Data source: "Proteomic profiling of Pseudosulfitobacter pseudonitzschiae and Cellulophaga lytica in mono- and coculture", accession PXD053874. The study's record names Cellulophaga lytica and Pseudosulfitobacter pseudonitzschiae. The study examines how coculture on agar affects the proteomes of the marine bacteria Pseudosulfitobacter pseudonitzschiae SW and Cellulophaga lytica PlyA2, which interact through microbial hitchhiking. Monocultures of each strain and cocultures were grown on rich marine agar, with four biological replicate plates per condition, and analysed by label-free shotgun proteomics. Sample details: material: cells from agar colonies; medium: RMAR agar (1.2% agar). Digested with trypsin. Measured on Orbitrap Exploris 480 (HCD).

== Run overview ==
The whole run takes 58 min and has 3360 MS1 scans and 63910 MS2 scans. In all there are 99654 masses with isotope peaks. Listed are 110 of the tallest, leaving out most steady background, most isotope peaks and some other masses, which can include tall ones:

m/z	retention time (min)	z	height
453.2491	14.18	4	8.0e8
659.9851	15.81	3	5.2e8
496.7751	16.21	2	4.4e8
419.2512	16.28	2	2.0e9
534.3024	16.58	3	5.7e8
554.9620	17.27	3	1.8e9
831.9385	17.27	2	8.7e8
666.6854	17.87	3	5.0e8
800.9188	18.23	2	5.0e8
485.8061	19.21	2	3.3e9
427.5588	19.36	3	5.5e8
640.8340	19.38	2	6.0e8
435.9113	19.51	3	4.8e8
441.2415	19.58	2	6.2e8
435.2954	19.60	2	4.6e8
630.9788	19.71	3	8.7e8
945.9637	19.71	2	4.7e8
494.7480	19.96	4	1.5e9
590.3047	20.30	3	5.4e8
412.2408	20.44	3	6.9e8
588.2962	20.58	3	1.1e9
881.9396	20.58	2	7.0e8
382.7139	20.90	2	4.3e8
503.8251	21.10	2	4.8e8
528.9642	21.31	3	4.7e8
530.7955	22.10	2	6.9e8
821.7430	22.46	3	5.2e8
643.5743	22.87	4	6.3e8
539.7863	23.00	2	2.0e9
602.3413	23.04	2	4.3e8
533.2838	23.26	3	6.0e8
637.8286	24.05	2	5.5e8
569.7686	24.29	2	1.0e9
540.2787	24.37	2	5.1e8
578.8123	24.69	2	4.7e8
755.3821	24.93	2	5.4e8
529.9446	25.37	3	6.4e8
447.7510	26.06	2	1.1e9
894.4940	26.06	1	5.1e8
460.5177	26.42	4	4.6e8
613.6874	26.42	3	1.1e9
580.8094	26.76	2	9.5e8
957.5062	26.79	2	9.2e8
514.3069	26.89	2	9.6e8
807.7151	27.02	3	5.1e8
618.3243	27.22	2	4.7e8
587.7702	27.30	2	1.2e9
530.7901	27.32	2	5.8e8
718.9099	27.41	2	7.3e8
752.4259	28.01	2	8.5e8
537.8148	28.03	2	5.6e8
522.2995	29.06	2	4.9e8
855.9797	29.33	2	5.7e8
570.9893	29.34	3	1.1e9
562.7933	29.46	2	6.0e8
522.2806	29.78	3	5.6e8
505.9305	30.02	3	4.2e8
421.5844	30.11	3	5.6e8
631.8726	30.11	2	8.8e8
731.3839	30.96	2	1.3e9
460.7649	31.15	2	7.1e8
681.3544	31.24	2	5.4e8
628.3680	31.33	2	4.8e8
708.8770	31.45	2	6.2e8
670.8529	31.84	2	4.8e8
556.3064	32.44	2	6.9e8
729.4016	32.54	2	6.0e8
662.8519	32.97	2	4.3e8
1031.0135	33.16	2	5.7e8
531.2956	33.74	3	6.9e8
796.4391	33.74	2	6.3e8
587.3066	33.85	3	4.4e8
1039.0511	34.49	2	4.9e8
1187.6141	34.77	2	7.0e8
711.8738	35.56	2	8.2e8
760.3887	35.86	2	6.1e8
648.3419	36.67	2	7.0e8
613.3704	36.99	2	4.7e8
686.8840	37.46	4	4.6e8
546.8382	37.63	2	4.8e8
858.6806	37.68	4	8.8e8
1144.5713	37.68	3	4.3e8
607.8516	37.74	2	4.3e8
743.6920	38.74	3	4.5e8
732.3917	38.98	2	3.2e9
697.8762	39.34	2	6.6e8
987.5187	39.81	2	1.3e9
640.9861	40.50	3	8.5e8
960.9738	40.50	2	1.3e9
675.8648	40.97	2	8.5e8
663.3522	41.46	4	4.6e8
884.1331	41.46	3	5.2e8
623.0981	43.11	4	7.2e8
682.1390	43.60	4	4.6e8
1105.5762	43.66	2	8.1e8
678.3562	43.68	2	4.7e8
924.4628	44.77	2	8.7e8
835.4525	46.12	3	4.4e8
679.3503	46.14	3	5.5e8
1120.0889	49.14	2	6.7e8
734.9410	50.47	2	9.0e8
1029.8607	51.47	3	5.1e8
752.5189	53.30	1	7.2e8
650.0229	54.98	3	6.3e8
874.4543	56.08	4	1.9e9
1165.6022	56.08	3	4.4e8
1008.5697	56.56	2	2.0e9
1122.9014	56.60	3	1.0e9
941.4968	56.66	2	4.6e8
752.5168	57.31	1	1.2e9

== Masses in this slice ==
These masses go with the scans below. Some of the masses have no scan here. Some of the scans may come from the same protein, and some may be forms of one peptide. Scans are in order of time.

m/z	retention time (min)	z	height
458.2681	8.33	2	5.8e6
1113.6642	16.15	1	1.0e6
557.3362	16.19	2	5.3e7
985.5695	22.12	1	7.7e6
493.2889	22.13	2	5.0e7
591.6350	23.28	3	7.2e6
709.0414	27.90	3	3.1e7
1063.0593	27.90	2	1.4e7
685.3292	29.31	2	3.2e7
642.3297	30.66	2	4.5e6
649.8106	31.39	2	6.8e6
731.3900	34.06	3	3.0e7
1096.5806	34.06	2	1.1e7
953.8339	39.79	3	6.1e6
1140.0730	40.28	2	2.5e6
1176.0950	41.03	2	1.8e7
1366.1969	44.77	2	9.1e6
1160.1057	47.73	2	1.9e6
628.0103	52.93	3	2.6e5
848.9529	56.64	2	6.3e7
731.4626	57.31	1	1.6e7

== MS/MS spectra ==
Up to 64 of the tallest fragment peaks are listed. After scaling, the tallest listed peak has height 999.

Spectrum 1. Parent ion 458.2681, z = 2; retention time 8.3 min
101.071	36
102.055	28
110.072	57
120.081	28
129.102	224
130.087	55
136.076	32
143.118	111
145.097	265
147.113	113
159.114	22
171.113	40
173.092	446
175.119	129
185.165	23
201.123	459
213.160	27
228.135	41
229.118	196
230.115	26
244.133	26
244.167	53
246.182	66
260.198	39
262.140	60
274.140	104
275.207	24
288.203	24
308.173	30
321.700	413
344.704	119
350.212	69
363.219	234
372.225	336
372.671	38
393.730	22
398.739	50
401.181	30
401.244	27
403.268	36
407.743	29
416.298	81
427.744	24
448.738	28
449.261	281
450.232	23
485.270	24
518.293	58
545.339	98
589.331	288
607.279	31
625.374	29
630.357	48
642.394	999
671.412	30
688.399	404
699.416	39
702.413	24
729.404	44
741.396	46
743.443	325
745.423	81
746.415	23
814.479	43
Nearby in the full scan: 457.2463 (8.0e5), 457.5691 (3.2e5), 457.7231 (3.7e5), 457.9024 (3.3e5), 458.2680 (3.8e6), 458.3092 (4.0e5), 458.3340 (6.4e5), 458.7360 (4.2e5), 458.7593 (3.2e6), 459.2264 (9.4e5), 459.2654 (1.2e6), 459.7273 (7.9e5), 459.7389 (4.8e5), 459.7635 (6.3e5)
Interpreted peaks: 175.119 y(1) +R, 288.203 y(2) +L, 416.298 y(3) +K, 545.339 y(4) +E, 642.394 y(5) +P, 321.700 y(5)^2+, 743.443 y(6) +T, 372.225 y(6)^2+, 814.479 y(7) +A, 407.743 y(7)^2+, 173.092 b(2) +TA, 274.140 b(3) +T, 363.219 y(6)-18^2+, 398.739 y(7)-18^2+, 145.097 a(2), 449.261 precursor-18^2+, 102.055 immonium E
Interpretation: TATPEKLR
Estimated confidence: almost certain, 99%
Source protein: Iron-containing alcohol dehydrogenase (Celly_2580, F0RIQ3)
Likely co-fragmented peptide: DIVADKAGK (2+, m/z 458.76): 147.113 y(1), 229.118 b(2), 403.268 y(4), 518.293 y(5), 589.331 y(6), 688.399 y(7)

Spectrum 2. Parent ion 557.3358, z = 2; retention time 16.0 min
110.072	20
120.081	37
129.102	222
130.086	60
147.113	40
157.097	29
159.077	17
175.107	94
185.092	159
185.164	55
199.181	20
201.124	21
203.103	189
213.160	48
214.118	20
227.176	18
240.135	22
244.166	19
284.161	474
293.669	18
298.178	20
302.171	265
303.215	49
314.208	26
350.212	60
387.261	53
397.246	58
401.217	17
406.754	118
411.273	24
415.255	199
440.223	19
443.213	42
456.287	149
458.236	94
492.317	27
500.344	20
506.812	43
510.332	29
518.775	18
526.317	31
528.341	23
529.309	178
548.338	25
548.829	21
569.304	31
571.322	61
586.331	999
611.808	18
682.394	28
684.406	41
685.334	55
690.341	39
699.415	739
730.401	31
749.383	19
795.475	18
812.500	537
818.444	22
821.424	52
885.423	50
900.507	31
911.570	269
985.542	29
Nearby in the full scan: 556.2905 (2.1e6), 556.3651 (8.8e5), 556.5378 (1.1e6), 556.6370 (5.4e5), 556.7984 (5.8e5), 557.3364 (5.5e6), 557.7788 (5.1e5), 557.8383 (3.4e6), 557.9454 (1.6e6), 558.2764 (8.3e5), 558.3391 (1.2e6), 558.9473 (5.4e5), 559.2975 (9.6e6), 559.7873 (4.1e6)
Interpreted peaks: 147.113 y(1) +K, 303.215 y(2) +R, 529.309 y(4) +PE, 586.331 y(5) +G, 293.669 y(5)^2+, 699.415 y(6) +L, 350.212 y(6)^2+, 812.500 y(7) +L, 406.754 y(7)^2+, 911.570 y(8) +V, 456.287 y(8)^2+, 506.812 y(9)^2+ +T, 203.103 b(2) +TT, 302.171 b(3) +V, 415.255 b(4) +L, 528.341 b(5) +L, 129.102 y(1)-18, 130.086 y(1)-17, 569.304 y(5)-17, 682.394 y(6)-17, 795.475 y(7)-17, 185.092 b(2)-18, 284.161 b(3)-18, 397.246 b(4)-18, 510.332 b(5)-18, 175.107 a(2), 387.261 a(4), 500.344 a(5), 185.164 int(VL-28), 199.181 int(LL-28), 201.124 int(TV), 213.160 int(VL), 227.176 int(LL), 314.208 int(TVL), 440.223 int(GPER)
Interpretation: TTVLLGPERK
Estimated confidence: almost certain, 99%
Source protein: Iron-containing alcohol dehydrogenase (Celly_2580, F0RIQ3)

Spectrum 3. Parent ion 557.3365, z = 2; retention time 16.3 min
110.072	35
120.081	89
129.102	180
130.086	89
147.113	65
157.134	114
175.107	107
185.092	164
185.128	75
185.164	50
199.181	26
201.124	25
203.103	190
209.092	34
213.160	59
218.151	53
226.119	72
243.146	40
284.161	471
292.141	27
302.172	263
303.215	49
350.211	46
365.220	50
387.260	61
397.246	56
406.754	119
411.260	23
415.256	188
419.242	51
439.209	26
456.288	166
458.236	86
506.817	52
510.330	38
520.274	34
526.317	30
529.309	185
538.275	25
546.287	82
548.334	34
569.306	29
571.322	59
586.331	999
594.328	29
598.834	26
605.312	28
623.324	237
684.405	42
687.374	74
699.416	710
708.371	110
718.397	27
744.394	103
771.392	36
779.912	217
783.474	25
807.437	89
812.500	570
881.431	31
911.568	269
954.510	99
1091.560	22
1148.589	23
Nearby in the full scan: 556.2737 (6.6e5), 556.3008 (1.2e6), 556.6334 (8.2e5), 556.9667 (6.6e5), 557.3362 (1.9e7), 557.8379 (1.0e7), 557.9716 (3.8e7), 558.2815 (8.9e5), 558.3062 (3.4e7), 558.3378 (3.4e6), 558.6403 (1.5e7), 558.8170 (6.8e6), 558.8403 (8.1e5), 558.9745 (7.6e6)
Same precursor as scan 2 and at about the same time. The peaks in common include scan 2's y(5), y(6), y(6)^2+, y(7), y(7)^2+, y(8), y(8)^2+ and y(9)^2+.
Interpreted peaks: 147.113 y(1) +K, 303.215 y(2) +R, 529.309 y(4) +PE, 586.331 y(5) +G, 699.416 y(6) +L, 350.211 y(6)^2+, 812.500 y(7) +L, 406.754 y(7)^2+, 911.568 y(8) +V, 456.288 y(8)^2+, 506.817 y(9)^2+ +T, 203.103 b(2) +TT, 302.172 b(3) +V, 415.256 b(4) +L, 129.102 y(1)-18, 130.086 y(1)-17, 569.306 y(5)-17, 185.092 b(2)-18, 284.161 b(3)-18, 397.246 b(4)-18, 510.330 b(5)-18, 175.107 a(2), 387.260 a(4), 548.334 precursor-18^2+, 185.164 int(VL-28), 201.124 int(TV), 213.160 int(VL)
Interpretation: TTVLLGPERK
Estimated confidence: almost certain, 99%
Source protein: Iron-containing alcohol dehydrogenase (Celly_2580, F0RIQ3)

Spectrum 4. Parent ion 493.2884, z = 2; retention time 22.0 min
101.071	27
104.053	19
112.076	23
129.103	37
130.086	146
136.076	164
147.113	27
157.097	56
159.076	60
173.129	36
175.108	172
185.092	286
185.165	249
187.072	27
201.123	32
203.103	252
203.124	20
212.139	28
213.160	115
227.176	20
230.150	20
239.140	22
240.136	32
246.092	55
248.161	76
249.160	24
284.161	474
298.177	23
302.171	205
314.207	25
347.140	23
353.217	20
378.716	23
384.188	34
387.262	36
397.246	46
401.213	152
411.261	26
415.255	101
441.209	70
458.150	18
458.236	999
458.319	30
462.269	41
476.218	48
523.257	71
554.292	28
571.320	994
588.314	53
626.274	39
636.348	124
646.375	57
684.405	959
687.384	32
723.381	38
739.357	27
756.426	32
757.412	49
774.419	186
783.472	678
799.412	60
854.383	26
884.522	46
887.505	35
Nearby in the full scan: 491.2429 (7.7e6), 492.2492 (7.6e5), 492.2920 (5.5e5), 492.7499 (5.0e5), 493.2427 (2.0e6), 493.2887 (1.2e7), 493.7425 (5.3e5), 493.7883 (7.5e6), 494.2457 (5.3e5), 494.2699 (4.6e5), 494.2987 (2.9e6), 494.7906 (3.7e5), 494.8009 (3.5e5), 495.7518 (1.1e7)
Against scan 2, this peptide measures about 128.09 Da lighter. Shared peaks include that scan's b(2), b(3) and b(4). Moved by the same mass: that scan's y(4) to 401.213 (y(3) here), y(5) to 458.236 (y(4) here), y(6) to 571.320 (y(5) here), y(7) to 684.405 (y(6) here), y(8) to 783.472 (y(7) here).
Interpreted peaks: 401.213 y(3) +PER, 458.236 y(4) +G, 571.320 y(5) +L, 684.405 y(6) +L, 783.472 y(7) +V, 884.522 y(8) +T, 203.103 b(2) +TT, 302.171 b(3) +V, 415.255 b(4) +L, 384.188 y(3)-17, 441.209 y(4)-17, 554.292 y(5)-17, 185.092 b(2)-18, 284.161 b(3)-18, 397.246 b(4)-18, 175.108 a(2), 387.262 a(4), 173.129 int(TV-28), 185.165 int(VL-28), 201.123 int(TV), 213.160 int(VL), 227.176 int(LL), 314.207 int(TVL)
Interpretation: TTVLLGPER
Estimated confidence: almost certain, 99%
Source protein: Iron-containing alcohol dehydrogenase (Celly_2580, F0RIQ3)

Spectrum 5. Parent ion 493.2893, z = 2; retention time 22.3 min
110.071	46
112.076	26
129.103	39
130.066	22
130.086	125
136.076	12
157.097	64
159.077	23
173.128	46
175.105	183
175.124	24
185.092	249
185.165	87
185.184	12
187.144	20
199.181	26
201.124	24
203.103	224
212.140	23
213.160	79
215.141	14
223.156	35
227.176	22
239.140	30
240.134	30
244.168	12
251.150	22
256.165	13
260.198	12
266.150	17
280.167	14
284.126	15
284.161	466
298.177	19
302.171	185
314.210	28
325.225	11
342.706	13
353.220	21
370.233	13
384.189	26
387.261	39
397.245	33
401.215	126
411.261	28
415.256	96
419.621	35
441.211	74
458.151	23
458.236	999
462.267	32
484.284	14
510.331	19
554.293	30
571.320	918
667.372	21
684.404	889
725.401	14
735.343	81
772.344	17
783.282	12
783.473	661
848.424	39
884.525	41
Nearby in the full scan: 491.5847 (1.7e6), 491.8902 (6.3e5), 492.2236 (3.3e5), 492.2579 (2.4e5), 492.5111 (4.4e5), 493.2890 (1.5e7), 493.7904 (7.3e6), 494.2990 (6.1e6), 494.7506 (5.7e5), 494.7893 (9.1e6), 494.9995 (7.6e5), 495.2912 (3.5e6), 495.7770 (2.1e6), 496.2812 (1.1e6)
Same precursor as scan 4 and at about the same time. Shared peaks include that scan's b(3), b(4), y(3), y(4), y(5), y(6), y(7) and y(8).
Interpreted peaks: 401.215 y(3) +PER, 458.236 y(4) +G, 571.320 y(5) +L, 684.404 y(6) +L, 342.706 y(6)^2+, 783.473 y(7) +V, 884.525 y(8) +T, 203.103 b(2) +TT, 302.171 b(3) +V, 415.256 b(4) +L, 384.189 y(3)-17, 441.211 y(4)-17, 554.293 y(5)-17, 667.372 y(6)-17, 185.092 b(2)-18, 284.161 b(3)-18, 397.245 b(4)-18, 510.331 b(5)-18, 175.105 a(2), 387.261 a(4), 484.284 precursor-18^2+, 173.128 int(TV-28), 185.165 int(VL-28), 199.181 int(LL-28), 201.124 int(TV), 213.160 int(VL), 227.176 int(LL), 284.126 int(GPE), 314.210 int(TVL)
Interpretation: TTVLLGPER
Estimated confidence: almost certain, 99%
Source protein: Iron-containing alcohol dehydrogenase (Celly_2580, F0RIQ3)

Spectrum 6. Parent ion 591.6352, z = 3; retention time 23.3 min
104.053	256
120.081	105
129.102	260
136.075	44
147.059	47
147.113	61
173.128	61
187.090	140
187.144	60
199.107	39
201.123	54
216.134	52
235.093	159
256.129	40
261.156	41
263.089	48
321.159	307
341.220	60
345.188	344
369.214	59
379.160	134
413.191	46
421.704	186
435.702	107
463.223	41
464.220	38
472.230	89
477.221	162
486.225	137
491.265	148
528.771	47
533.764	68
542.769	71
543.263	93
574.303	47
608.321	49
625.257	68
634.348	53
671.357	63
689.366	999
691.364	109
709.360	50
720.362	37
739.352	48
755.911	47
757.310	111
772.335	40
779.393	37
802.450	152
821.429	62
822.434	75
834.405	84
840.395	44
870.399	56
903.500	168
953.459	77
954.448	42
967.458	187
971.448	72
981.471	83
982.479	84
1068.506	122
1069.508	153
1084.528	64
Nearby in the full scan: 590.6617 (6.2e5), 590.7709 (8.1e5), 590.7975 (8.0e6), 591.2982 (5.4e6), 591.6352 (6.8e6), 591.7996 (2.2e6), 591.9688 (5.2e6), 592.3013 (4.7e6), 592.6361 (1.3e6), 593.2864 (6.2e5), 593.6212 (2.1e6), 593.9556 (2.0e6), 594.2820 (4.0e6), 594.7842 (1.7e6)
Interpreted peaks: 147.113 y(1) +K, 321.159 y(2) +C[+71.0371], 491.265 y(4) +GI, 689.366 y(6) +PT, 345.188 y(6)^2+, 802.450 y(7) +L, 903.500 y(8) +T, 634.348 y(11)^2+ +HNI, 755.911 y(13)^2+ +DK, 821.429 y(14)^2+ +M, 263.089 b(2) +MM, 757.310 b(6), 379.160 b(6)^2+, 870.399 b(7) +I, 435.702 b(7)^2+, 971.448 b(8) +T, 486.225 b(8)^2+, 1084.528 b(9) +L, 542.769 b(9)^2+, 129.102 y(1)-18, 574.303 y(5)-18, 671.357 y(6)-18, 625.257 b(5)-18, 477.221 b(8)-18^2+, 533.764 b(9)-18^2+, 235.093 a(2), 199.107 int(PT), 256.129 int(PTG), 369.214 int(LPTG), 543.263 int(PTGIC[+71.0371]), 104.053 immonium M
Interpretation: MMDKHNITLPTGIC[+71.0371]K
Estimated confidence: highly likely, 90%
Source protein: Iron-containing alcohol dehydrogenase (Celly_2580, F0RIQ3)

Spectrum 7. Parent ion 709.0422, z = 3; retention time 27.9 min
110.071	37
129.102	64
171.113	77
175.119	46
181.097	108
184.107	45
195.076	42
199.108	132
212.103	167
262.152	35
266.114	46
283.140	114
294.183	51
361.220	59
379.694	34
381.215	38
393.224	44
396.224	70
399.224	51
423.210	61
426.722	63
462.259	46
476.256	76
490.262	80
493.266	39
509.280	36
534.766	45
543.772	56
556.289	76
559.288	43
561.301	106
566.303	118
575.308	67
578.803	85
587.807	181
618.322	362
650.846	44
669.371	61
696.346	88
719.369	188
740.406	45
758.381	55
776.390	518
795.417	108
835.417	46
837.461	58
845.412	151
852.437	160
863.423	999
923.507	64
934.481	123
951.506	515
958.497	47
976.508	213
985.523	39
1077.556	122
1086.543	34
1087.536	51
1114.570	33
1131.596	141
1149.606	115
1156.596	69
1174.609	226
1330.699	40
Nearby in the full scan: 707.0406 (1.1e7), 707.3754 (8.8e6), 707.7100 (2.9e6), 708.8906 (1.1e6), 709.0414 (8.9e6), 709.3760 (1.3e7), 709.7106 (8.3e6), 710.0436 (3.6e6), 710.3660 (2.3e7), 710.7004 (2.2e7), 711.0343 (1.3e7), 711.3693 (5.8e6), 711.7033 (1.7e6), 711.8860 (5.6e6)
Interpreted peaks: 175.119 y(1) +R, 262.152 y(2) +S, 361.220 y(3) +V, 490.262 y(4) +E, 561.301 y(5) +A, 618.322 y(6) +G, 719.369 y(7) +T, 776.390 y(8) +G, 863.423 y(9) +S, 976.508 y(10) +I, 1077.556 y(11) +T, 1174.609 y(12) +P, 587.807 y(12)^2+, 1330.699 y(14) +GV, 212.103 b(2) +NP, 283.140 b(3) +A, 396.224 b(4) +I, 559.288 b(5) +Y, 696.346 b(6) +H, 795.417 b(7) +V, 852.437 b(8) +G, 426.722 b(8)^2+, 951.506 b(9) +V, 476.256 b(9)^2+, 1149.606 b(11) +PT, 575.308 b(11)^2+, 758.381 y(8)-18, 379.694 y(8)-18^2+, 845.412 y(9)-18, 423.210 y(9)-18^2+, 958.497 y(10)-18, 1156.596 y(12)-18, 578.803 y(12)-18^2+, 195.076 b(2)-17, 266.114 b(3)-17, 835.417 b(8)-17, 934.481 b(9)-17, 1131.596 b(11)-18, 566.303 b(11)-18^2+, 184.107 a(2), 923.507 a(9), 171.113 int(PT-28), 181.097 int(PT-18), 199.108 int(PT), 393.224 int(HVGV), 399.224 int(PTIS), 110.071 immonium H
Interpretation: NPAIYHVGVPTISGTGAEVSR
Estimated confidence: almost certain, 99%
Source protein: Iron-containing alcohol dehydrogenase (Celly_2580, F0RIQ3)

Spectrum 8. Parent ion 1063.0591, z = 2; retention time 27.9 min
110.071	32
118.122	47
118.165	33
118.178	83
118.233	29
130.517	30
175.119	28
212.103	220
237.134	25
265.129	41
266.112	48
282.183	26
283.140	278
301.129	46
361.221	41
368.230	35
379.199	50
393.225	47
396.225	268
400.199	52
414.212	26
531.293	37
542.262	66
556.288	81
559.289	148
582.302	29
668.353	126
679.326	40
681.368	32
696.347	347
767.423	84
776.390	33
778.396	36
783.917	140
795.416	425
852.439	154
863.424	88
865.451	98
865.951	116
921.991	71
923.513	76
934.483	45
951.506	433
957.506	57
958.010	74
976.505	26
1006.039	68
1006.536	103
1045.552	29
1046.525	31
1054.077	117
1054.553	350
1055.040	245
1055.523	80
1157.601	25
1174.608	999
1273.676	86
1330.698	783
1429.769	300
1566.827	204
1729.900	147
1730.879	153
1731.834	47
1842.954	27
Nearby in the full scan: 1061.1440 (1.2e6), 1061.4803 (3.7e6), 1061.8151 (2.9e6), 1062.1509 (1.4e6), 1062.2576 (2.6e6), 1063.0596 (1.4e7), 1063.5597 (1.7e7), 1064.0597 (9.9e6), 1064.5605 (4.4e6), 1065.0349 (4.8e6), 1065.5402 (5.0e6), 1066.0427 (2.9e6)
Same neutral mass as scan 7, in a different charge state and at about the same time. Recurring here: that scan's b(9), y(1), y(3), y(8), y(9), y(10), y(12) and y(14).
Interpreted peaks: 175.119 y(1) +R, 361.221 y(3) +VS, 776.390 y(8), 863.424 y(9) +S, 976.505 y(10) +I, 1174.608 y(12) +PT, 1273.676 y(13) +V, 1330.698 y(14) +G, 1429.769 y(15) +V, 1566.827 y(16) +H, 783.917 y(16)^2+, 1729.900 y(17) +Y, 865.451 y(17)^2+, 921.991 y(18)^2+ +I, 957.506 y(19)^2+ +A, 1006.039 y(20)^2+ +P, 212.103 b(2) +NP, 283.140 b(3) +A, 396.225 b(4) +I, 559.289 b(5) +Y, 696.347 b(6) +H, 795.416 b(7) +V, 852.439 b(8) +G, 951.506 b(9) +V, 265.129 b(3)-18, 266.112 b(3)-17, 379.199 b(4)-17, 542.262 b(5)-17, 679.326 b(6)-17, 778.396 b(7)-17, 934.483 b(9)-17, 368.230 a(4), 531.293 a(5), 668.353 a(6), 767.423 a(7), 923.513 a(9), 1054.553 precursor-17^2+, 237.134 int(HV), 282.183 int(PAI), 301.129 int(YH), 393.225 int(HVGV), 400.199 int(YHV), 414.212 int(IYH), 582.302 int(PAIYH), 681.368 int(PAIYHV), 110.071 immonium H, 865.951 y(17)^2+ 13C, 958.010 y(19)^2+ 13C, 1006.536 y(20)^2+ 13C
Interpretation: NPAIYHVGVPTISGTGAEVSR
Estimated confidence: almost certain, 99%
Source protein: Iron-containing alcohol dehydrogenase (Celly_2580, F0RIQ3)

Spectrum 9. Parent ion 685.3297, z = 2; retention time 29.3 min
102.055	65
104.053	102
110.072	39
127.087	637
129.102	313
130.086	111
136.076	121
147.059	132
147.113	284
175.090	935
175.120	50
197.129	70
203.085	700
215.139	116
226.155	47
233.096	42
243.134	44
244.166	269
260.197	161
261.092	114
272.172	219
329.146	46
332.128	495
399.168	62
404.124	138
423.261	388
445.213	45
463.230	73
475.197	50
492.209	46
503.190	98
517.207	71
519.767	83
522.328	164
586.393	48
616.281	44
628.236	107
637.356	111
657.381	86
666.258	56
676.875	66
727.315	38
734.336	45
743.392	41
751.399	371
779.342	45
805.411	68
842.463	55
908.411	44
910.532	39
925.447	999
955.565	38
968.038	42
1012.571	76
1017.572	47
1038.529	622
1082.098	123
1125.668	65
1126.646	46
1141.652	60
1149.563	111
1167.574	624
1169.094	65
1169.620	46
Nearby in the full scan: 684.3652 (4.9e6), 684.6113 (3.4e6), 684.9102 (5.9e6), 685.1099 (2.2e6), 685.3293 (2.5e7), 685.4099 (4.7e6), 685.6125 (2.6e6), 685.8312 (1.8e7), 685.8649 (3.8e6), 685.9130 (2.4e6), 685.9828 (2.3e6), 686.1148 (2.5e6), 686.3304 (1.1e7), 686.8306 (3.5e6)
Interpreted peaks: 147.113 y(1) +K, 260.197 y(2) +L, 423.261 y(3) +Y, 522.328 y(4) +V, 637.356 y(5) +D, 751.399 y(6) +N, 925.447 y(7) +C[+71.0371], 463.230 y(7)^2+, 1038.529 y(8) +L, 519.767 y(8)^2+, 1167.574 y(9) +E, 203.085 b(2) +AM, 332.128 b(3) +E, 445.213 b(4) +L, 129.102 y(1)-18, 130.086 y(1)-17, 908.411 y(7)-17, 1149.563 y(9)-18, 175.090 a(2), 215.139 int(EL-28), 233.096 int(ME-28), 243.134 int(EL), 261.092 int(ME), 329.146 int(NDV), 404.124 int(C[+71.0371]ND), 492.209 int(NDVY), 503.190 int(C[+71.0371]NDV), 517.207 int(LC[+71.0371]ND), 102.055 immonium E, 104.053 immonium M, 136.076 immonium Y
Interpretation: AMELC[+71.0371]NDVYLK
Estimated confidence: highly likely, 90%
Source protein: Iron-containing alcohol dehydrogenase (Celly_2580, F0RIQ3)

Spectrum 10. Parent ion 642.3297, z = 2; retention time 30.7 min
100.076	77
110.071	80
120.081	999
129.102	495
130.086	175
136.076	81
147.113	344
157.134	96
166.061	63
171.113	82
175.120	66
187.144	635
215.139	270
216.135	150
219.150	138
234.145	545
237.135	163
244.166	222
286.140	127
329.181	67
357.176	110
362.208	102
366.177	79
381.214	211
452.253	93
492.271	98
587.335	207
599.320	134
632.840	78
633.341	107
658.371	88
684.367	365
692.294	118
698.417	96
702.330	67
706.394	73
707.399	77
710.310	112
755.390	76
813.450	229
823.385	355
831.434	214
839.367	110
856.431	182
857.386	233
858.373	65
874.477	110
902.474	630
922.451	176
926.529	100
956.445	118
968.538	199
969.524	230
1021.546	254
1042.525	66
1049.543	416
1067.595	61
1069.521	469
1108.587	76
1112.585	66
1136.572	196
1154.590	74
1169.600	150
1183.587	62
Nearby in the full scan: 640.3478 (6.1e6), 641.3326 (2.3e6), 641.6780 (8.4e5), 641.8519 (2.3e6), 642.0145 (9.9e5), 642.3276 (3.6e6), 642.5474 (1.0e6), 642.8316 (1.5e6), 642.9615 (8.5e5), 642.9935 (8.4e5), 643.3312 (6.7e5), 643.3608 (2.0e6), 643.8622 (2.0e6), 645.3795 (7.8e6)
Interpreted peaks: 147.113 y(1) +K, 244.166 y(2) +P, 823.385 y(7), 922.451 y(8) +V, 1069.521 y(9) +F, 215.139 b(2) +TI, 362.208 b(3) +F, 129.102 y(1)-18, 130.086 y(1)-17, 187.144 a(2), 120.081 immonium F
Interpretation: TIFVSSEFEPK
Estimated confidence: almost certain, 99%
Source protein: Iron-containing alcohol dehydrogenase (Celly_2580, F0RIQ3)
Likely co-fragmented peptide: ALDRLDFAFSK (2+, m/z 641.85): 234.145 y(2), 381.214 y(3), 452.253 y(4), 599.320 y(5), 684.367 b(6), 831.434 b(7), 902.474 b(8), 1049.543 b(9), 1136.572 b(10)

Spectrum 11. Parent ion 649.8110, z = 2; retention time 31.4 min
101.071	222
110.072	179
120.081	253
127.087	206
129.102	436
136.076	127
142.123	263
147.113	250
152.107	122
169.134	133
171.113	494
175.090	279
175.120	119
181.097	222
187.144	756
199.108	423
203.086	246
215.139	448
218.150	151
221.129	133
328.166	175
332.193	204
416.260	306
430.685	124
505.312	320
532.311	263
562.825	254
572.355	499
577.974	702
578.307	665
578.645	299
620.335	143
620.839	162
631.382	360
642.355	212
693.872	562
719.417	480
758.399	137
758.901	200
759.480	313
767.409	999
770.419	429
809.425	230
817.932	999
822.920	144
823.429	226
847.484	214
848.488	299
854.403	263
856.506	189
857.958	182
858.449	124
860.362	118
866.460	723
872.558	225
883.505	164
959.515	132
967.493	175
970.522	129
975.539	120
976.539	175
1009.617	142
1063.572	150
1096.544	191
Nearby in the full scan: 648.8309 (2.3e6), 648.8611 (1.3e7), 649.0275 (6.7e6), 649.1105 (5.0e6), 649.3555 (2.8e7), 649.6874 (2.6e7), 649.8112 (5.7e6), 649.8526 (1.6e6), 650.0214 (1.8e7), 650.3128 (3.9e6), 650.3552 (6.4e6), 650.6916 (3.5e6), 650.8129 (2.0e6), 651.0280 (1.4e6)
Relative to scan 9, the neutral mass is about 71.04 Da lighter. Recurring here: that scan's b(2) and y(1). Moved by the same mass: scan 9's y(7) to 854.403, y(8) to 967.493, y(9) to 1096.544.
Interpreted peaks: 147.113 y(1) +K, 854.403 y(7), 967.493 y(8) +L, 1096.544 y(9) +E, 203.086 b(2) +AM, 129.102 y(1)-18, 620.335 y(5)-17, 175.090 a(2), 136.076 immonium Y
Interpretation: AMELCNDVYLK
Estimated confidence: more likely than not, 70%
Source protein: Iron-containing alcohol dehydrogenase (Celly_2580, F0RIQ3), if the peptide is right

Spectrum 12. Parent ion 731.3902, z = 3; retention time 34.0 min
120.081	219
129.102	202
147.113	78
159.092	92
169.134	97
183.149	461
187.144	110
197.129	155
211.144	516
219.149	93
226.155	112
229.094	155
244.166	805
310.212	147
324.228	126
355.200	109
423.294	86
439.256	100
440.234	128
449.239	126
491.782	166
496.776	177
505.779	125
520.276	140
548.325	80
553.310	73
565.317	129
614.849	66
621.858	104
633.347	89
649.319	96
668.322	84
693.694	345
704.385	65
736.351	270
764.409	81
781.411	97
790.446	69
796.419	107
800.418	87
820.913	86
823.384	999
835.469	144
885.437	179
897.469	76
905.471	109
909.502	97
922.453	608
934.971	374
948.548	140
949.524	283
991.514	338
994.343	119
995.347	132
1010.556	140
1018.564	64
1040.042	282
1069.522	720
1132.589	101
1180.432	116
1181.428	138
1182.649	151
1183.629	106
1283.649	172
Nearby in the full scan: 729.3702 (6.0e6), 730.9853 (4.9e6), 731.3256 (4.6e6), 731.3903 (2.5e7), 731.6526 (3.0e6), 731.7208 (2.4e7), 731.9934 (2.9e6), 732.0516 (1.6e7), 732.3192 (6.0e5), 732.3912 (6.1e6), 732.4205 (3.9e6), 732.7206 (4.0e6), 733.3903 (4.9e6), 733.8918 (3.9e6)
Compared with scan 10, the neutral mass is about 908.50 Da heavier. Recurring here: that scan's y(1), y(2), y(7), y(8) and y(9).
Interpreted peaks: 147.113 y(1) +K, 244.166 y(2) +P, 520.276 y(4) +FE, 649.319 y(5) +E, 736.351 y(6) +S, 823.384 y(7) +S, 922.453 y(8) +V, 1069.522 y(9) +F, 1283.649 y(11) +TI, 820.913 y(14)^2+ +NDK, 885.437 y(15)^2+ +E, 934.971 y(16)^2+ +V, 991.514 y(17)^2+ +L, 1040.042 y(18)^2+ +P, 693.694 y(18)^3+, 211.144 b(2) +IP, 324.228 b(3) +L, 423.294 b(4) +V, 781.411 b(7) +END, 909.502 b(8) +K, 1010.556 b(9) +T, 505.779 b(9)^2+, 129.102 y(1)-18, 226.155 y(2)-18, 355.200 y(3)-18, 496.776 b(9)-18^2+, 553.310 b(10)-18^2+, 183.149 a(2), 310.212 int(PLV), 439.256 int(PLVE), 668.322 int(PLVEND), 120.081 immonium F
Interpretation: IPLVENDKTIFVSSEFEPK
Estimated confidence: almost certain, 99%
Source protein: Iron-containing alcohol dehydrogenase (Celly_2580, F0RIQ3)

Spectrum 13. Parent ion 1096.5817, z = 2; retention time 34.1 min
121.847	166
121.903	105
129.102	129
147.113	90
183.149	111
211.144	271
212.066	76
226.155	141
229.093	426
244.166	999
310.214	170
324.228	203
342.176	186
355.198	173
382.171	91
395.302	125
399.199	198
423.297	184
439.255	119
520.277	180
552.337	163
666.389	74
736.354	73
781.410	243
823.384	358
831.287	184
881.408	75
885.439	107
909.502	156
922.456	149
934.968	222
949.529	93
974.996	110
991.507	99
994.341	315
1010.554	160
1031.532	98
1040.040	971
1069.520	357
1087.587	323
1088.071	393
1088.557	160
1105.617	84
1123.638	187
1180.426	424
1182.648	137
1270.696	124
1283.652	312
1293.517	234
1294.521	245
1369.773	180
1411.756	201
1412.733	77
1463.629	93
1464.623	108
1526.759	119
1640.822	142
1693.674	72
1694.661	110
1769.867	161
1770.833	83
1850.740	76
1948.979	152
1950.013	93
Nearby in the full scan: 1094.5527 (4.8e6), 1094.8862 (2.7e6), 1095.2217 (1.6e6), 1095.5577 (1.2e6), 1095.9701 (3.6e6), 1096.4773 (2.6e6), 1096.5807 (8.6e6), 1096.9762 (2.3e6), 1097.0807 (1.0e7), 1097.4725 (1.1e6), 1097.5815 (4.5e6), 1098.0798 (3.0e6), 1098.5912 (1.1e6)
The same neutral mass as scan 12, in a different charge state and at about the same time. The peaks in common include scan 12's y(7), y(8), y(9), y(11), y(15)^2+, y(16)^2+, y(17)^2+ and y(18)^2+.
Interpreted peaks: 147.113 y(1) +K, 244.166 y(2) +P, 520.277 y(4) +FE, 736.354 y(6) +SE, 823.384 y(7) +S, 922.456 y(8) +V, 1069.520 y(9) +F, 1283.652 y(11) +TI, 1411.756 y(12) +K, 1526.759 y(13) +D, 1640.822 y(14) +N, 1769.867 y(15) +E, 885.439 y(15)^2+, 934.968 y(16)^2+ +V, 991.507 y(17)^2+ +L, 1040.040 y(18)^2+ +P, 211.144 b(2) +IP, 324.228 b(3) +L, 423.297 b(4) +V, 552.337 b(5) +E, 666.389 b(6) +N, 781.410 b(7) +D, 909.502 b(8) +K, 1010.554 b(9) +T, 1123.638 b(10) +I, 1270.696 b(11) +F, 1369.773 b(12) +V, 1948.979 b(17), 974.996 b(17)^2+, 129.102 y(1)-18, 226.155 y(2)-18, 355.198 y(3)-18, 1031.532 y(18)-17^2+, 1105.617 b(10)-18, 183.149 a(2), 395.302 a(4), 1087.587 precursor-18^2+, 1088.071 precursor-17^2+, 310.214 int(PLV), 439.255 int(PLVE)
Interpretation: IPLVENDKTIFVSSEFEPK
Estimated confidence: almost certain, 99%
Source protein: Iron-containing alcohol dehydrogenase (Celly_2580, F0RIQ3)

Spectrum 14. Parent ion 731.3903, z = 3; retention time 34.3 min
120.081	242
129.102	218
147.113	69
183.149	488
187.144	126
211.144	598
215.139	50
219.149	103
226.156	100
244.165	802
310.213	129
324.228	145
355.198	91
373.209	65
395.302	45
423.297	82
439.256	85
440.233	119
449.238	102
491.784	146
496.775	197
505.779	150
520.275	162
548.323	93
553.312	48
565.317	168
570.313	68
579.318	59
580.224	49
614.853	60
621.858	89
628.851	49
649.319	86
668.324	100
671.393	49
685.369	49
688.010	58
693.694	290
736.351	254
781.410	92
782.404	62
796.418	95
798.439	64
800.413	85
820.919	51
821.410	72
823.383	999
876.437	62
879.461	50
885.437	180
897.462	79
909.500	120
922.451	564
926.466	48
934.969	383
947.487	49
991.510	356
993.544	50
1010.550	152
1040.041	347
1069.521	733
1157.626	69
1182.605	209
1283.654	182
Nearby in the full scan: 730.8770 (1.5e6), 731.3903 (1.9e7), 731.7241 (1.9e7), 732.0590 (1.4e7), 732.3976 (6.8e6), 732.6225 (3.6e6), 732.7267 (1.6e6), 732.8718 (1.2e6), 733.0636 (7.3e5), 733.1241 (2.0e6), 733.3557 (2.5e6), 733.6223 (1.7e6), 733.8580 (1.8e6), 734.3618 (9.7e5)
The same neutral mass as scan 13, in a different charge state and at about the same time. The peaks in common include that scan's y(7), y(8), y(9), y(11), y(15)^2+, y(16)^2+, y(17)^2+ and y(18)^2+.
Interpreted peaks: 147.113 y(1) +K, 244.165 y(2) +P, 373.209 y(3) +E, 520.275 y(4) +F, 649.319 y(5) +E, 736.351 y(6) +S, 823.383 y(7) +S, 922.451 y(8) +V, 1069.521 y(9) +F, 1182.605 y(10) +I, 1283.654 y(11) +T, 820.919 y(14)^2+ +NDK, 885.437 y(15)^2+ +E, 934.969 y(16)^2+ +V, 991.510 y(17)^2+ +L, 1040.041 y(18)^2+ +P, 693.694 y(18)^3+, 211.144 b(2) +IP, 324.228 b(3) +L, 423.297 b(4) +V, 781.410 b(7) +END, 909.500 b(8) +K, 1010.550 b(9) +T, 505.779 b(9)^2+, 129.102 y(1)-18, 226.156 y(2)-18, 355.198 y(3)-18, 496.775 b(9)-18^2+, 553.312 b(10)-18^2+, 183.149 a(2), 395.302 a(4), 187.144 int(TI-28), 215.139 int(TI), 310.213 int(PLV), 439.256 int(PLVE), 668.324 int(PLVEND), 120.081 immonium F
Interpretation: IPLVENDKTIFVSSEFEPK
Estimated confidence: almost certain, 99%
Source protein: Iron-containing alcohol dehydrogenase (Celly_2580, F0RIQ3)

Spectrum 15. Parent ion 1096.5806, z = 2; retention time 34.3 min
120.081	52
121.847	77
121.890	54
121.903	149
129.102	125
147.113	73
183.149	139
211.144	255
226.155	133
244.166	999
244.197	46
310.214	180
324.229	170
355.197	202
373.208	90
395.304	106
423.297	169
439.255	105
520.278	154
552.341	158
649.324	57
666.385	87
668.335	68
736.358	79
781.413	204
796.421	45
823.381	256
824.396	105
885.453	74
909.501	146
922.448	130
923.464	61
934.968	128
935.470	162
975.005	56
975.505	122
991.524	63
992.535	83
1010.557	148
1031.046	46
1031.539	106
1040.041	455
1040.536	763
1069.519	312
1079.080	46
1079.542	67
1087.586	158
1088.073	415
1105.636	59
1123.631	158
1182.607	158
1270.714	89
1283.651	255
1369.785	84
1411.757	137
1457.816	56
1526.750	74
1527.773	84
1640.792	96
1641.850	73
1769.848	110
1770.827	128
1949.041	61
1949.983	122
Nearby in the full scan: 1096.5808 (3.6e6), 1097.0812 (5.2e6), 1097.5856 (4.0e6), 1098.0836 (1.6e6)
The same neutral mass as scan 12, in a different charge state and at about the same time. Shared peaks include scan 12's y(6), y(7), y(8), y(9), y(11), y(16)^2+, y(17)^2+ and y(18)^2+.
Interpreted peaks: 147.113 y(1) +K, 244.166 y(2) +P, 373.208 y(3) +E, 520.278 y(4) +F, 649.324 y(5) +E, 736.358 y(6) +S, 823.381 y(7) +S, 922.448 y(8) +V, 1069.519 y(9) +F, 1182.607 y(10) +I, 1283.651 y(11) +T, 1411.757 y(12) +K, 1526.750 y(13) +D, 1640.792 y(14) +N, 1769.848 y(15) +E, 934.968 y(16)^2+ +V, 991.524 y(17)^2+ +L, 1040.041 y(18)^2+ +P, 211.144 b(2) +IP, 324.229 b(3) +L, 423.297 b(4) +V, 552.341 b(5) +E, 666.385 b(6) +N, 781.413 b(7) +D, 909.501 b(8) +K, 1010.557 b(9) +T, 1123.631 b(10) +I, 1270.714 b(11) +F, 1369.785 b(12) +V, 975.005 b(17)^2+, 129.102 y(1)-18, 226.155 y(2)-18, 355.197 y(3)-18, 1031.046 y(18)-18^2+, 1031.539 y(18)-17^2+, 992.535 b(9)-18, 1105.636 b(10)-18, 183.149 a(2), 395.304 a(4), 1087.586 precursor-18^2+, 1088.073 precursor-17^2+, 310.214 int(PLV), 439.255 int(PLVE), 120.081 immonium F, 935.470 y(16)^2+ 13C, 975.505 b(17)^2+ 13C, 1040.536 y(18)^2+ 13C
Interpretation: IPLVENDKTIFVSSEFEPK
Estimated confidence: almost certain, 99%
Source protein: Iron-containing alcohol dehydrogenase (Celly_2580, F0RIQ3)

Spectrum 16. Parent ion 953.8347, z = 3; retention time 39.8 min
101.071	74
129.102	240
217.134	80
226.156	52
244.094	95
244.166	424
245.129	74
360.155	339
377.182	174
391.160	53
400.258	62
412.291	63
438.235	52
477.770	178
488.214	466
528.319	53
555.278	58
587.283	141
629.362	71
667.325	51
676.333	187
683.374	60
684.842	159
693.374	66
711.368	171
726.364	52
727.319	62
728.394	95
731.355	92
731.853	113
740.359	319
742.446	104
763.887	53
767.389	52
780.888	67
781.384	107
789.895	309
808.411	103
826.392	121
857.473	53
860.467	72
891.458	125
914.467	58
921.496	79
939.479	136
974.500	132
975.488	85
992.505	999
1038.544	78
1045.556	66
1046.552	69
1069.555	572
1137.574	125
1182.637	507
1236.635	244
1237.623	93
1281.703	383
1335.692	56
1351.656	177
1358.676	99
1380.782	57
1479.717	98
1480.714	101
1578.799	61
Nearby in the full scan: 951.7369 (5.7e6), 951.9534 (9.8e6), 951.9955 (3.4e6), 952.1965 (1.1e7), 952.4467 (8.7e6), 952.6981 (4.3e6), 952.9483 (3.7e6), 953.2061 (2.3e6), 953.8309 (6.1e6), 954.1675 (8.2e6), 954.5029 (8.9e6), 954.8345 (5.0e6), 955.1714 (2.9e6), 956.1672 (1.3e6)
Interpreted peaks: 244.166 y(2) +PK, 400.258 y(4) +GV, 528.319 y(5) +Q, 629.362 y(6) +T, 742.446 y(7) +L, 857.473 y(8) +D, 477.770 y(9)^2+ +P, 1069.555 y(10) +D, 1182.637 y(11) +L, 1281.703 y(12) +V, 1380.782 y(13) +V, 412.291 b(4), 728.394 b(7) +NSD, 891.458 b(8) +Y, 992.505 b(9) +T, 1236.635 b(11) +PF, 1351.656 b(12) +D, 676.333 b(12)^2+, 1479.717 b(13) +Q, 740.359 b(13)^2+, 789.895 b(14)^2+ +V, 129.102 y(1)-18, 226.156 y(2)-18, 711.368 b(7)-17, 974.500 b(9)-18, 975.488 b(9)-17, 667.325 b(12)-18^2+, 731.355 b(13)-18^2+, 731.853 b(13)-17^2+, 780.888 b(14)-18^2+, 781.384 b(14)-17^2+, 217.134 int(PF-28), 244.094 int(DQ), 245.129 int(PF), 360.155 int(PFD), 391.160 int(FDQ), 488.214 int(PFDQ), 555.278 int(PDLTQ), 587.283 int(PFDQV), 101.071 immonium Q, 1480.714 b(13) 13C
Interpretation: KLGINSDYTPFDQVVLDPDLTQGVPK
Estimated confidence: almost certain, 99%
Source protein: Iron-containing alcohol dehydrogenase (Celly_2580, F0RIQ3)

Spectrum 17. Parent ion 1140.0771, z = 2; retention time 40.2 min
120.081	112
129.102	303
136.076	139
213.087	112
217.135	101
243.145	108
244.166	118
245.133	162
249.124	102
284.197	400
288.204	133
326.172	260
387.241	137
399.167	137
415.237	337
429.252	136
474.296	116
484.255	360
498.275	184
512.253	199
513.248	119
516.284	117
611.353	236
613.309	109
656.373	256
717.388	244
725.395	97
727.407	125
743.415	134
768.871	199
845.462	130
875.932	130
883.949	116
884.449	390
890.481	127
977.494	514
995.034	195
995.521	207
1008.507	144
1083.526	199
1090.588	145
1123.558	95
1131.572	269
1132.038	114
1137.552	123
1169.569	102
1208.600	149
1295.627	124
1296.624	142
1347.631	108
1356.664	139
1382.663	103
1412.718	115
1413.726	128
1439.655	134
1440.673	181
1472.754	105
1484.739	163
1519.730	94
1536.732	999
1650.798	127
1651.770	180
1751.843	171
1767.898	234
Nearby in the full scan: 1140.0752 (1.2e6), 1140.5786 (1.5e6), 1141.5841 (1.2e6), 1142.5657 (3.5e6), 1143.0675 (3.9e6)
Interpreted peaks: 474.296 y(4), 717.388 y(6) +GW, 845.462 y(7) +Q, 1008.507 y(8) +Y, 1137.552 y(9) +E, 1208.600 y(10) +A, 1295.627 y(11) +S, 1382.663 y(12) +S, 1439.655 y(13) +G, 1536.732 y(14) +P, 768.871 y(14)^2+, 1650.798 y(15) +N, 1751.843 y(16) +T, 284.197 b(3) +VAI, 415.237 b(4) +M, 743.415 b(7) +LTN, 129.102 y(1)-18, 1519.730 y(14)-17, 611.353 b(6)-18, 725.395 b(7)-18, 387.241 a(4), 1131.572 precursor-17^2+, 429.252 int(AIML), 136.076 immonium Y, 1296.624 y(11) 13C
Interpretation: VAIMLTNPGSSAEYQGWDLVK
Estimated confidence: almost certain, 99%
Source protein: Iron-containing alcohol dehydrogenase (Celly_2580, F0RIQ3)

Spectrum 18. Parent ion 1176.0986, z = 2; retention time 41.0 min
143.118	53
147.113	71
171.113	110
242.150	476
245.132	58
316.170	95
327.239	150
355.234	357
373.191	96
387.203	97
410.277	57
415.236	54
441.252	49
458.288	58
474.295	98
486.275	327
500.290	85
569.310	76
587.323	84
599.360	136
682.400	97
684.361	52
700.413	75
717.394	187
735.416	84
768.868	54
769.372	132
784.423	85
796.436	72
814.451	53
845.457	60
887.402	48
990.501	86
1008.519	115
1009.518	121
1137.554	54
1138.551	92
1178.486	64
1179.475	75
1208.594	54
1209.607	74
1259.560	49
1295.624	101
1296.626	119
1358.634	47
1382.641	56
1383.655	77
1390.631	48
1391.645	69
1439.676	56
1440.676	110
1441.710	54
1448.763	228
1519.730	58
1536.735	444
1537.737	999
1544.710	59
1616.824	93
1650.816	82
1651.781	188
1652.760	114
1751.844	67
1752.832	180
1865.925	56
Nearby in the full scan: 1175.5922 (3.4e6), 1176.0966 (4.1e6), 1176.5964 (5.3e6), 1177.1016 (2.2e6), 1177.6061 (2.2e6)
Interpreted peaks: 147.113 y(1) +K, 474.295 y(4) +DLV, 717.394 y(6) +GW, 845.457 y(7) +Q, 1008.519 y(8) +Y, 1137.554 y(9) +E, 1208.594 y(10) +A, 1295.624 y(11) +S, 1382.641 y(12) +S, 1439.676 y(13) +G, 1536.735 y(14) +P, 768.868 y(14)^2+, 1751.844 y(16) +TN, 171.113 b(2) +AV, 242.150 b(3) +A, 355.234 b(4) +I, 486.275 b(5) +M, 599.360 b(6) +L, 700.413 b(7) +T, 814.451 b(8) +N, 990.501 y(8)-18, 1519.730 y(14)-17, 682.400 b(7)-18, 796.436 b(8)-18, 143.118 a(2), 327.239 a(4), 245.132 int(IM), 316.170 int(AIM), 415.236 int(VAIM), 769.372 y(14)^2+ 13C, 1009.518 y(8) 13C, 1138.551 y(9) 13C, 1209.607 y(10) 13C, 1296.626 y(11) 13C, 1383.655 y(12) 13C, 1440.676 y(13) 13C, 1537.737 y(14) 13C
Interpretation: AVAIMLTNPGSSAEYQGWDLVK with an M+1 precursor
Estimated confidence: almost certain, 99%
Source protein: Iron-containing alcohol dehydrogenase (Celly_2580, F0RIQ3)

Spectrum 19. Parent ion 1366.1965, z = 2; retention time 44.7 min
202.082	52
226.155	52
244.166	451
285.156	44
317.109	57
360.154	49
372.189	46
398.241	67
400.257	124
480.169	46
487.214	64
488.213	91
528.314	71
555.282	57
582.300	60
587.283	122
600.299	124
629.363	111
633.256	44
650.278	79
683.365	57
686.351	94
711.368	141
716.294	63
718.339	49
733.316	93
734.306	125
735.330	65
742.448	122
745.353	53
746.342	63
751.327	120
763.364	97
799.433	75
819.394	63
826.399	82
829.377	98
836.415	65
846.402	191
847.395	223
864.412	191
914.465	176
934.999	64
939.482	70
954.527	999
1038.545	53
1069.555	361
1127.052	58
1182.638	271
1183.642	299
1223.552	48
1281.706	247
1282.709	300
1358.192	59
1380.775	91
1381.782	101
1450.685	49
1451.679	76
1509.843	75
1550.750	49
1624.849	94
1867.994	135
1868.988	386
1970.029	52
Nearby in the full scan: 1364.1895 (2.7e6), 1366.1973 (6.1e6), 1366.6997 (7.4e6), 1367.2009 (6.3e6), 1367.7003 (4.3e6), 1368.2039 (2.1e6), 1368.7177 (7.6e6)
Against scan 16, the neutral mass is about 128.10 Da lighter. Shared peaks include scan 16's y(4), y(5), y(6), y(7), y(10), y(11), y(12) and y(13). Shifted by that mass: scan 16's b(7) to 600.299 (b(6) here), b(8) to 763.364 (b(7) here), b(9) to 864.412 (b(8) here), b(12) to 1223.552 (b(11) here).
Interpreted peaks: 244.166 y(2) +PK, 400.257 y(4) +GV, 528.314 y(5) +Q, 629.363 y(6) +T, 742.448 y(7) +L, 954.527 y(9) +PD, 1069.555 y(10) +D, 1182.638 y(11) +L, 1281.706 y(12) +V, 1380.775 y(13) +V, 1867.994 y(17), 398.241 b(4), 600.299 b(6) +SD, 763.364 b(7) +Y, 864.412 b(8) +T, 1223.552 b(11) +PFD, 1450.685 b(13) +QV, 226.155 y(2)-18, 745.353 b(7)-18, 746.342 b(7)-17, 846.402 b(8)-18, 836.415 a(8), 202.082 int(NS), 285.156 int(GIN), 317.109 int(NSD), 360.154 int(PFD), 372.189 int(GINS), 480.169 int(NSDY), 488.213 int(PFDQ), 555.282 int(PDLTQ), 587.283 int(PFDQV), 686.351 int(PFDQVV), 1183.642 y(11) 13C, 1282.709 y(12) 13C, 1381.782 y(13) 13C, 1451.679 b(13) 13C
Interpretation: LGINSDYTPFDQVVLDPDLTQGVPK
Estimated confidence: almost certain, 99%
Source protein: Iron-containing alcohol dehydrogenase (Celly_2580, F0RIQ3)

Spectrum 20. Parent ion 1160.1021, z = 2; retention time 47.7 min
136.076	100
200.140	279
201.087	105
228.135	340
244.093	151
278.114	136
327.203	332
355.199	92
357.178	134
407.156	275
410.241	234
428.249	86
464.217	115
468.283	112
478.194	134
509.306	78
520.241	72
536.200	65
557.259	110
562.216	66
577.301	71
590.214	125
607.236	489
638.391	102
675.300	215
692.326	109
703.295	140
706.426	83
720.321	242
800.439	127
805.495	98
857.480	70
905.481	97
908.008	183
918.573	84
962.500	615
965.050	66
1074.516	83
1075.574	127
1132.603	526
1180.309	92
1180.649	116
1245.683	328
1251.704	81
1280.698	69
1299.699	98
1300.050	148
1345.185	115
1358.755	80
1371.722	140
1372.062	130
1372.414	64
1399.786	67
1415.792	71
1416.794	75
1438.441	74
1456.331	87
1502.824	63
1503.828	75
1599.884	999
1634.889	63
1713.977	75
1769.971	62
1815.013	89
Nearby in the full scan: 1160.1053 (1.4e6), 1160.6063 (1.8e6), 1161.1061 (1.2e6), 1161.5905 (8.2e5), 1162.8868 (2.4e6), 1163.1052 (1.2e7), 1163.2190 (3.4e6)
Interpreted peaks: 464.217 y(4), 577.301 y(5) +L, 905.481 y(9), 962.500 y(10) +G, 1075.574 y(11) +I, 1132.603 y(12) +G, 1245.683 y(13) +I, 1358.755 y(14) +I, 1415.792 y(15) +G, 1502.824 y(16) +S, 1599.884 y(17) +P, 800.439 y(17)^2+, 201.087 b(2) +AE, 478.194 b(4) +YN, 607.236 b(5) +E, 720.321 b(6) +L, 1074.516 b(10), 200.140 y(2)-18, 590.214 b(5)-17, 703.295 b(6)-17, 692.326 a(6), 228.135 int(GIG), 244.093 int(NE), 278.114 int(YN), 355.199 int(LPSG), 357.178 int(NEL), 407.156 int(EYN), 468.283 int(PSGII), 520.241 int(YNEL), 536.200 int(EYNE), 136.076 immonium Y, 1416.794 y(15) 13C, 1503.828 y(16) 13C
Interpretation: AEYNELPSGIIGIGGGTLLDMAK
Estimated confidence: almost certain, 99%
Source protein: Iron-containing alcohol dehydrogenase (Celly_2580, F0RIQ3)

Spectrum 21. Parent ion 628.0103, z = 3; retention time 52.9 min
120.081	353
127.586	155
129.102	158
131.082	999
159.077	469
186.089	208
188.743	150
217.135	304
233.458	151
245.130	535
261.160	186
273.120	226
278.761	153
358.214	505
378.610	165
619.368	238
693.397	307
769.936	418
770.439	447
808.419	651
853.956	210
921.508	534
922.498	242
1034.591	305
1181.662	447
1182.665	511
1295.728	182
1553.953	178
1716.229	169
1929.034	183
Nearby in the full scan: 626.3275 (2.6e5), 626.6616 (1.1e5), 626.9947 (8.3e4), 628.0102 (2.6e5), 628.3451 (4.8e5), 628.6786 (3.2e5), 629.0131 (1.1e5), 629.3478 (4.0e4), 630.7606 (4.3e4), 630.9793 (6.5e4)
Interpreted peaks: 693.397 y(6), 808.419 y(7) +D, 921.508 y(8) +I, 1034.591 y(9) +L, 1181.662 y(10) +F, 769.936 y(13)^2+ +PFI, 159.077 b(2) +SA, 273.120 b(3) +N, 129.102 y(1)-18, 853.956 y(15)-17^2+, 131.082 a(2), 186.089 int(AN), 217.135 int(PF-28), 245.130 int(PF), 261.160 int(FI), 358.214 int(PFI), 120.081 immonium F, 770.439 y(13)^2+ 13C, 1182.665 y(10) 13C
Interpretation: SANAPFIFLIDDVFKGK
Estimated confidence: almost certain, 99%
Source protein: Iron-containing alcohol dehydrogenase (Celly_2580, F0RIQ3)

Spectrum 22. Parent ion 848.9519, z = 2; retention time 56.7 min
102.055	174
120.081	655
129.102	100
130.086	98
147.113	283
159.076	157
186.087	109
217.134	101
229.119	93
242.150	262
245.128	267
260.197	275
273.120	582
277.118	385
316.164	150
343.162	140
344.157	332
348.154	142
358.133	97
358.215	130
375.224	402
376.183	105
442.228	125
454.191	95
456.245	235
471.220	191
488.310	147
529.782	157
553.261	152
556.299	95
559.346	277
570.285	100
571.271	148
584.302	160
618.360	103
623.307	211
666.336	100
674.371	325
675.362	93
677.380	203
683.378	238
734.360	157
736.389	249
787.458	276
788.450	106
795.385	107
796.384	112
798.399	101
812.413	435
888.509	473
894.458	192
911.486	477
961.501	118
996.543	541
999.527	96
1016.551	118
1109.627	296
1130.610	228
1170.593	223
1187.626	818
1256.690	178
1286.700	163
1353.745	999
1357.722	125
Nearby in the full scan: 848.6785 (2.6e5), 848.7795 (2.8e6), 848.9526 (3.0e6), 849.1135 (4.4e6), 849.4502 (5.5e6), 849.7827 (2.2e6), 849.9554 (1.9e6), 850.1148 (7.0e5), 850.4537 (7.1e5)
Relative to scan 21, this peptide measures about 185.12 Da lighter. The peaks in common include that scan's b(2) and b(3). Shifted by that mass, divided by the ion's charge: scan 21's y(7) to 623.307 (y(5) here), y(8) to 736.389 (y(6) here), y(10) to 996.543 (y(8) here), y(13)^2+ to 677.380 (y(11)^2+ here).
Interpreted peaks: 147.113 y(1) +K, 623.307 y(5), 736.389 y(6) +I, 996.543 y(8) +FL, 1109.627 y(9) +I, 1256.690 y(10) +F, 1353.745 y(11) +P, 677.380 y(11)^2+, 159.076 b(2) +SA, 273.120 b(3) +N, 344.157 b(4) +A, 129.102 y(1)-18, 130.086 y(1)-17, 245.128 a(3), 316.164 a(4), 358.215 int(PFI), 120.081 immonium F
Interpretation: SANAPFIFLIDDVFK
Estimated confidence: almost certain, 99%
Source protein: Iron-containing alcohol dehydrogenase (Celly_2580, F0RIQ3)

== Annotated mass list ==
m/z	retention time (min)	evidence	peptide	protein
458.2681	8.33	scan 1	TATPEKLR	Iron-containing alcohol dehydrogenase (F0RIQ3)
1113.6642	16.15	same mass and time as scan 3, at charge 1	TTVLLGPERK	Iron-containing alcohol dehydrogenase (F0RIQ3)
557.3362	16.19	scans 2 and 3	TTVLLGPERK	Iron-containing alcohol dehydrogenase (F0RIQ3)
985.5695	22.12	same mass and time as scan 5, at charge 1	TTVLLGPER	Iron-containing alcohol dehydrogenase (F0RIQ3)
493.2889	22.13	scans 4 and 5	TTVLLGPER	Iron-containing alcohol dehydrogenase (F0RIQ3)
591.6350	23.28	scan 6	MMDKHNITLPTGIC[+71.0371]K	Iron-containing alcohol dehydrogenase (F0RIQ3)
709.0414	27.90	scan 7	NPAIYHVGVPTISGTGAEVSR	Iron-containing alcohol dehydrogenase (F0RIQ3)
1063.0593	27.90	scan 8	NPAIYHVGVPTISGTGAEVSR	Iron-containing alcohol dehydrogenase (F0RIQ3)
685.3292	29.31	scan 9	AMELC[+71.0371]NDVYLK	Iron-containing alcohol dehydrogenase (F0RIQ3)
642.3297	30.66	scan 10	TIFVSSEFEPK	Iron-containing alcohol dehydrogenase (F0RIQ3)
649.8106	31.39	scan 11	AMELCNDVYLK (uncertain)	Iron-containing alcohol dehydrogenase (F0RIQ3), if the peptide is right
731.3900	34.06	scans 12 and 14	IPLVENDKTIFVSSEFEPK	Iron-containing alcohol dehydrogenase (F0RIQ3)
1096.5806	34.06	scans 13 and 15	IPLVENDKTIFVSSEFEPK	Iron-containing alcohol dehydrogenase (F0RIQ3)
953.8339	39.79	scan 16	KLGINSDYTPFDQVVLDPDLTQGVPK	Iron-containing alcohol dehydrogenase (F0RIQ3)
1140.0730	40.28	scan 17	VAIMLTNPGSSAEYQGWDLVK	Iron-containing alcohol dehydrogenase (F0RIQ3)
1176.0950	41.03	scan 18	AVAIMLTNPGSSAEYQGWDLVK with an M+1 precursor	Iron-containing alcohol dehydrogenase (F0RIQ3)
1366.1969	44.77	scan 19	LGINSDYTPFDQVVLDPDLTQGVPK	Iron-containing alcohol dehydrogenase (F0RIQ3)
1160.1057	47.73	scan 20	AEYNELPSGIIGIGGGTLLDMAK	Iron-containing alcohol dehydrogenase (F0RIQ3)
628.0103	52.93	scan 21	SANAPFIFLIDDVFKGK	Iron-containing alcohol dehydrogenase (F0RIQ3)
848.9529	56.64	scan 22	SANAPFIFLIDDVFK	Iron-containing alcohol dehydrogenase (F0RIQ3)
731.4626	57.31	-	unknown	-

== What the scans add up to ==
- Scans 1, 2, 3, 4, 5, 6, 7, 8, 9, 10, 12, 13, 14, 15, 16, 17, 18, 19, 20, 21 and 22: 15 peptides of Iron-containing alcohol dehydrogenase (Celly_2580, F0RIQ3). These scans cover residues 33-49, 55-73, 86-186, 220-230, 300-314 and 346-353 of its 359 residues. Scan 11 may belong here too.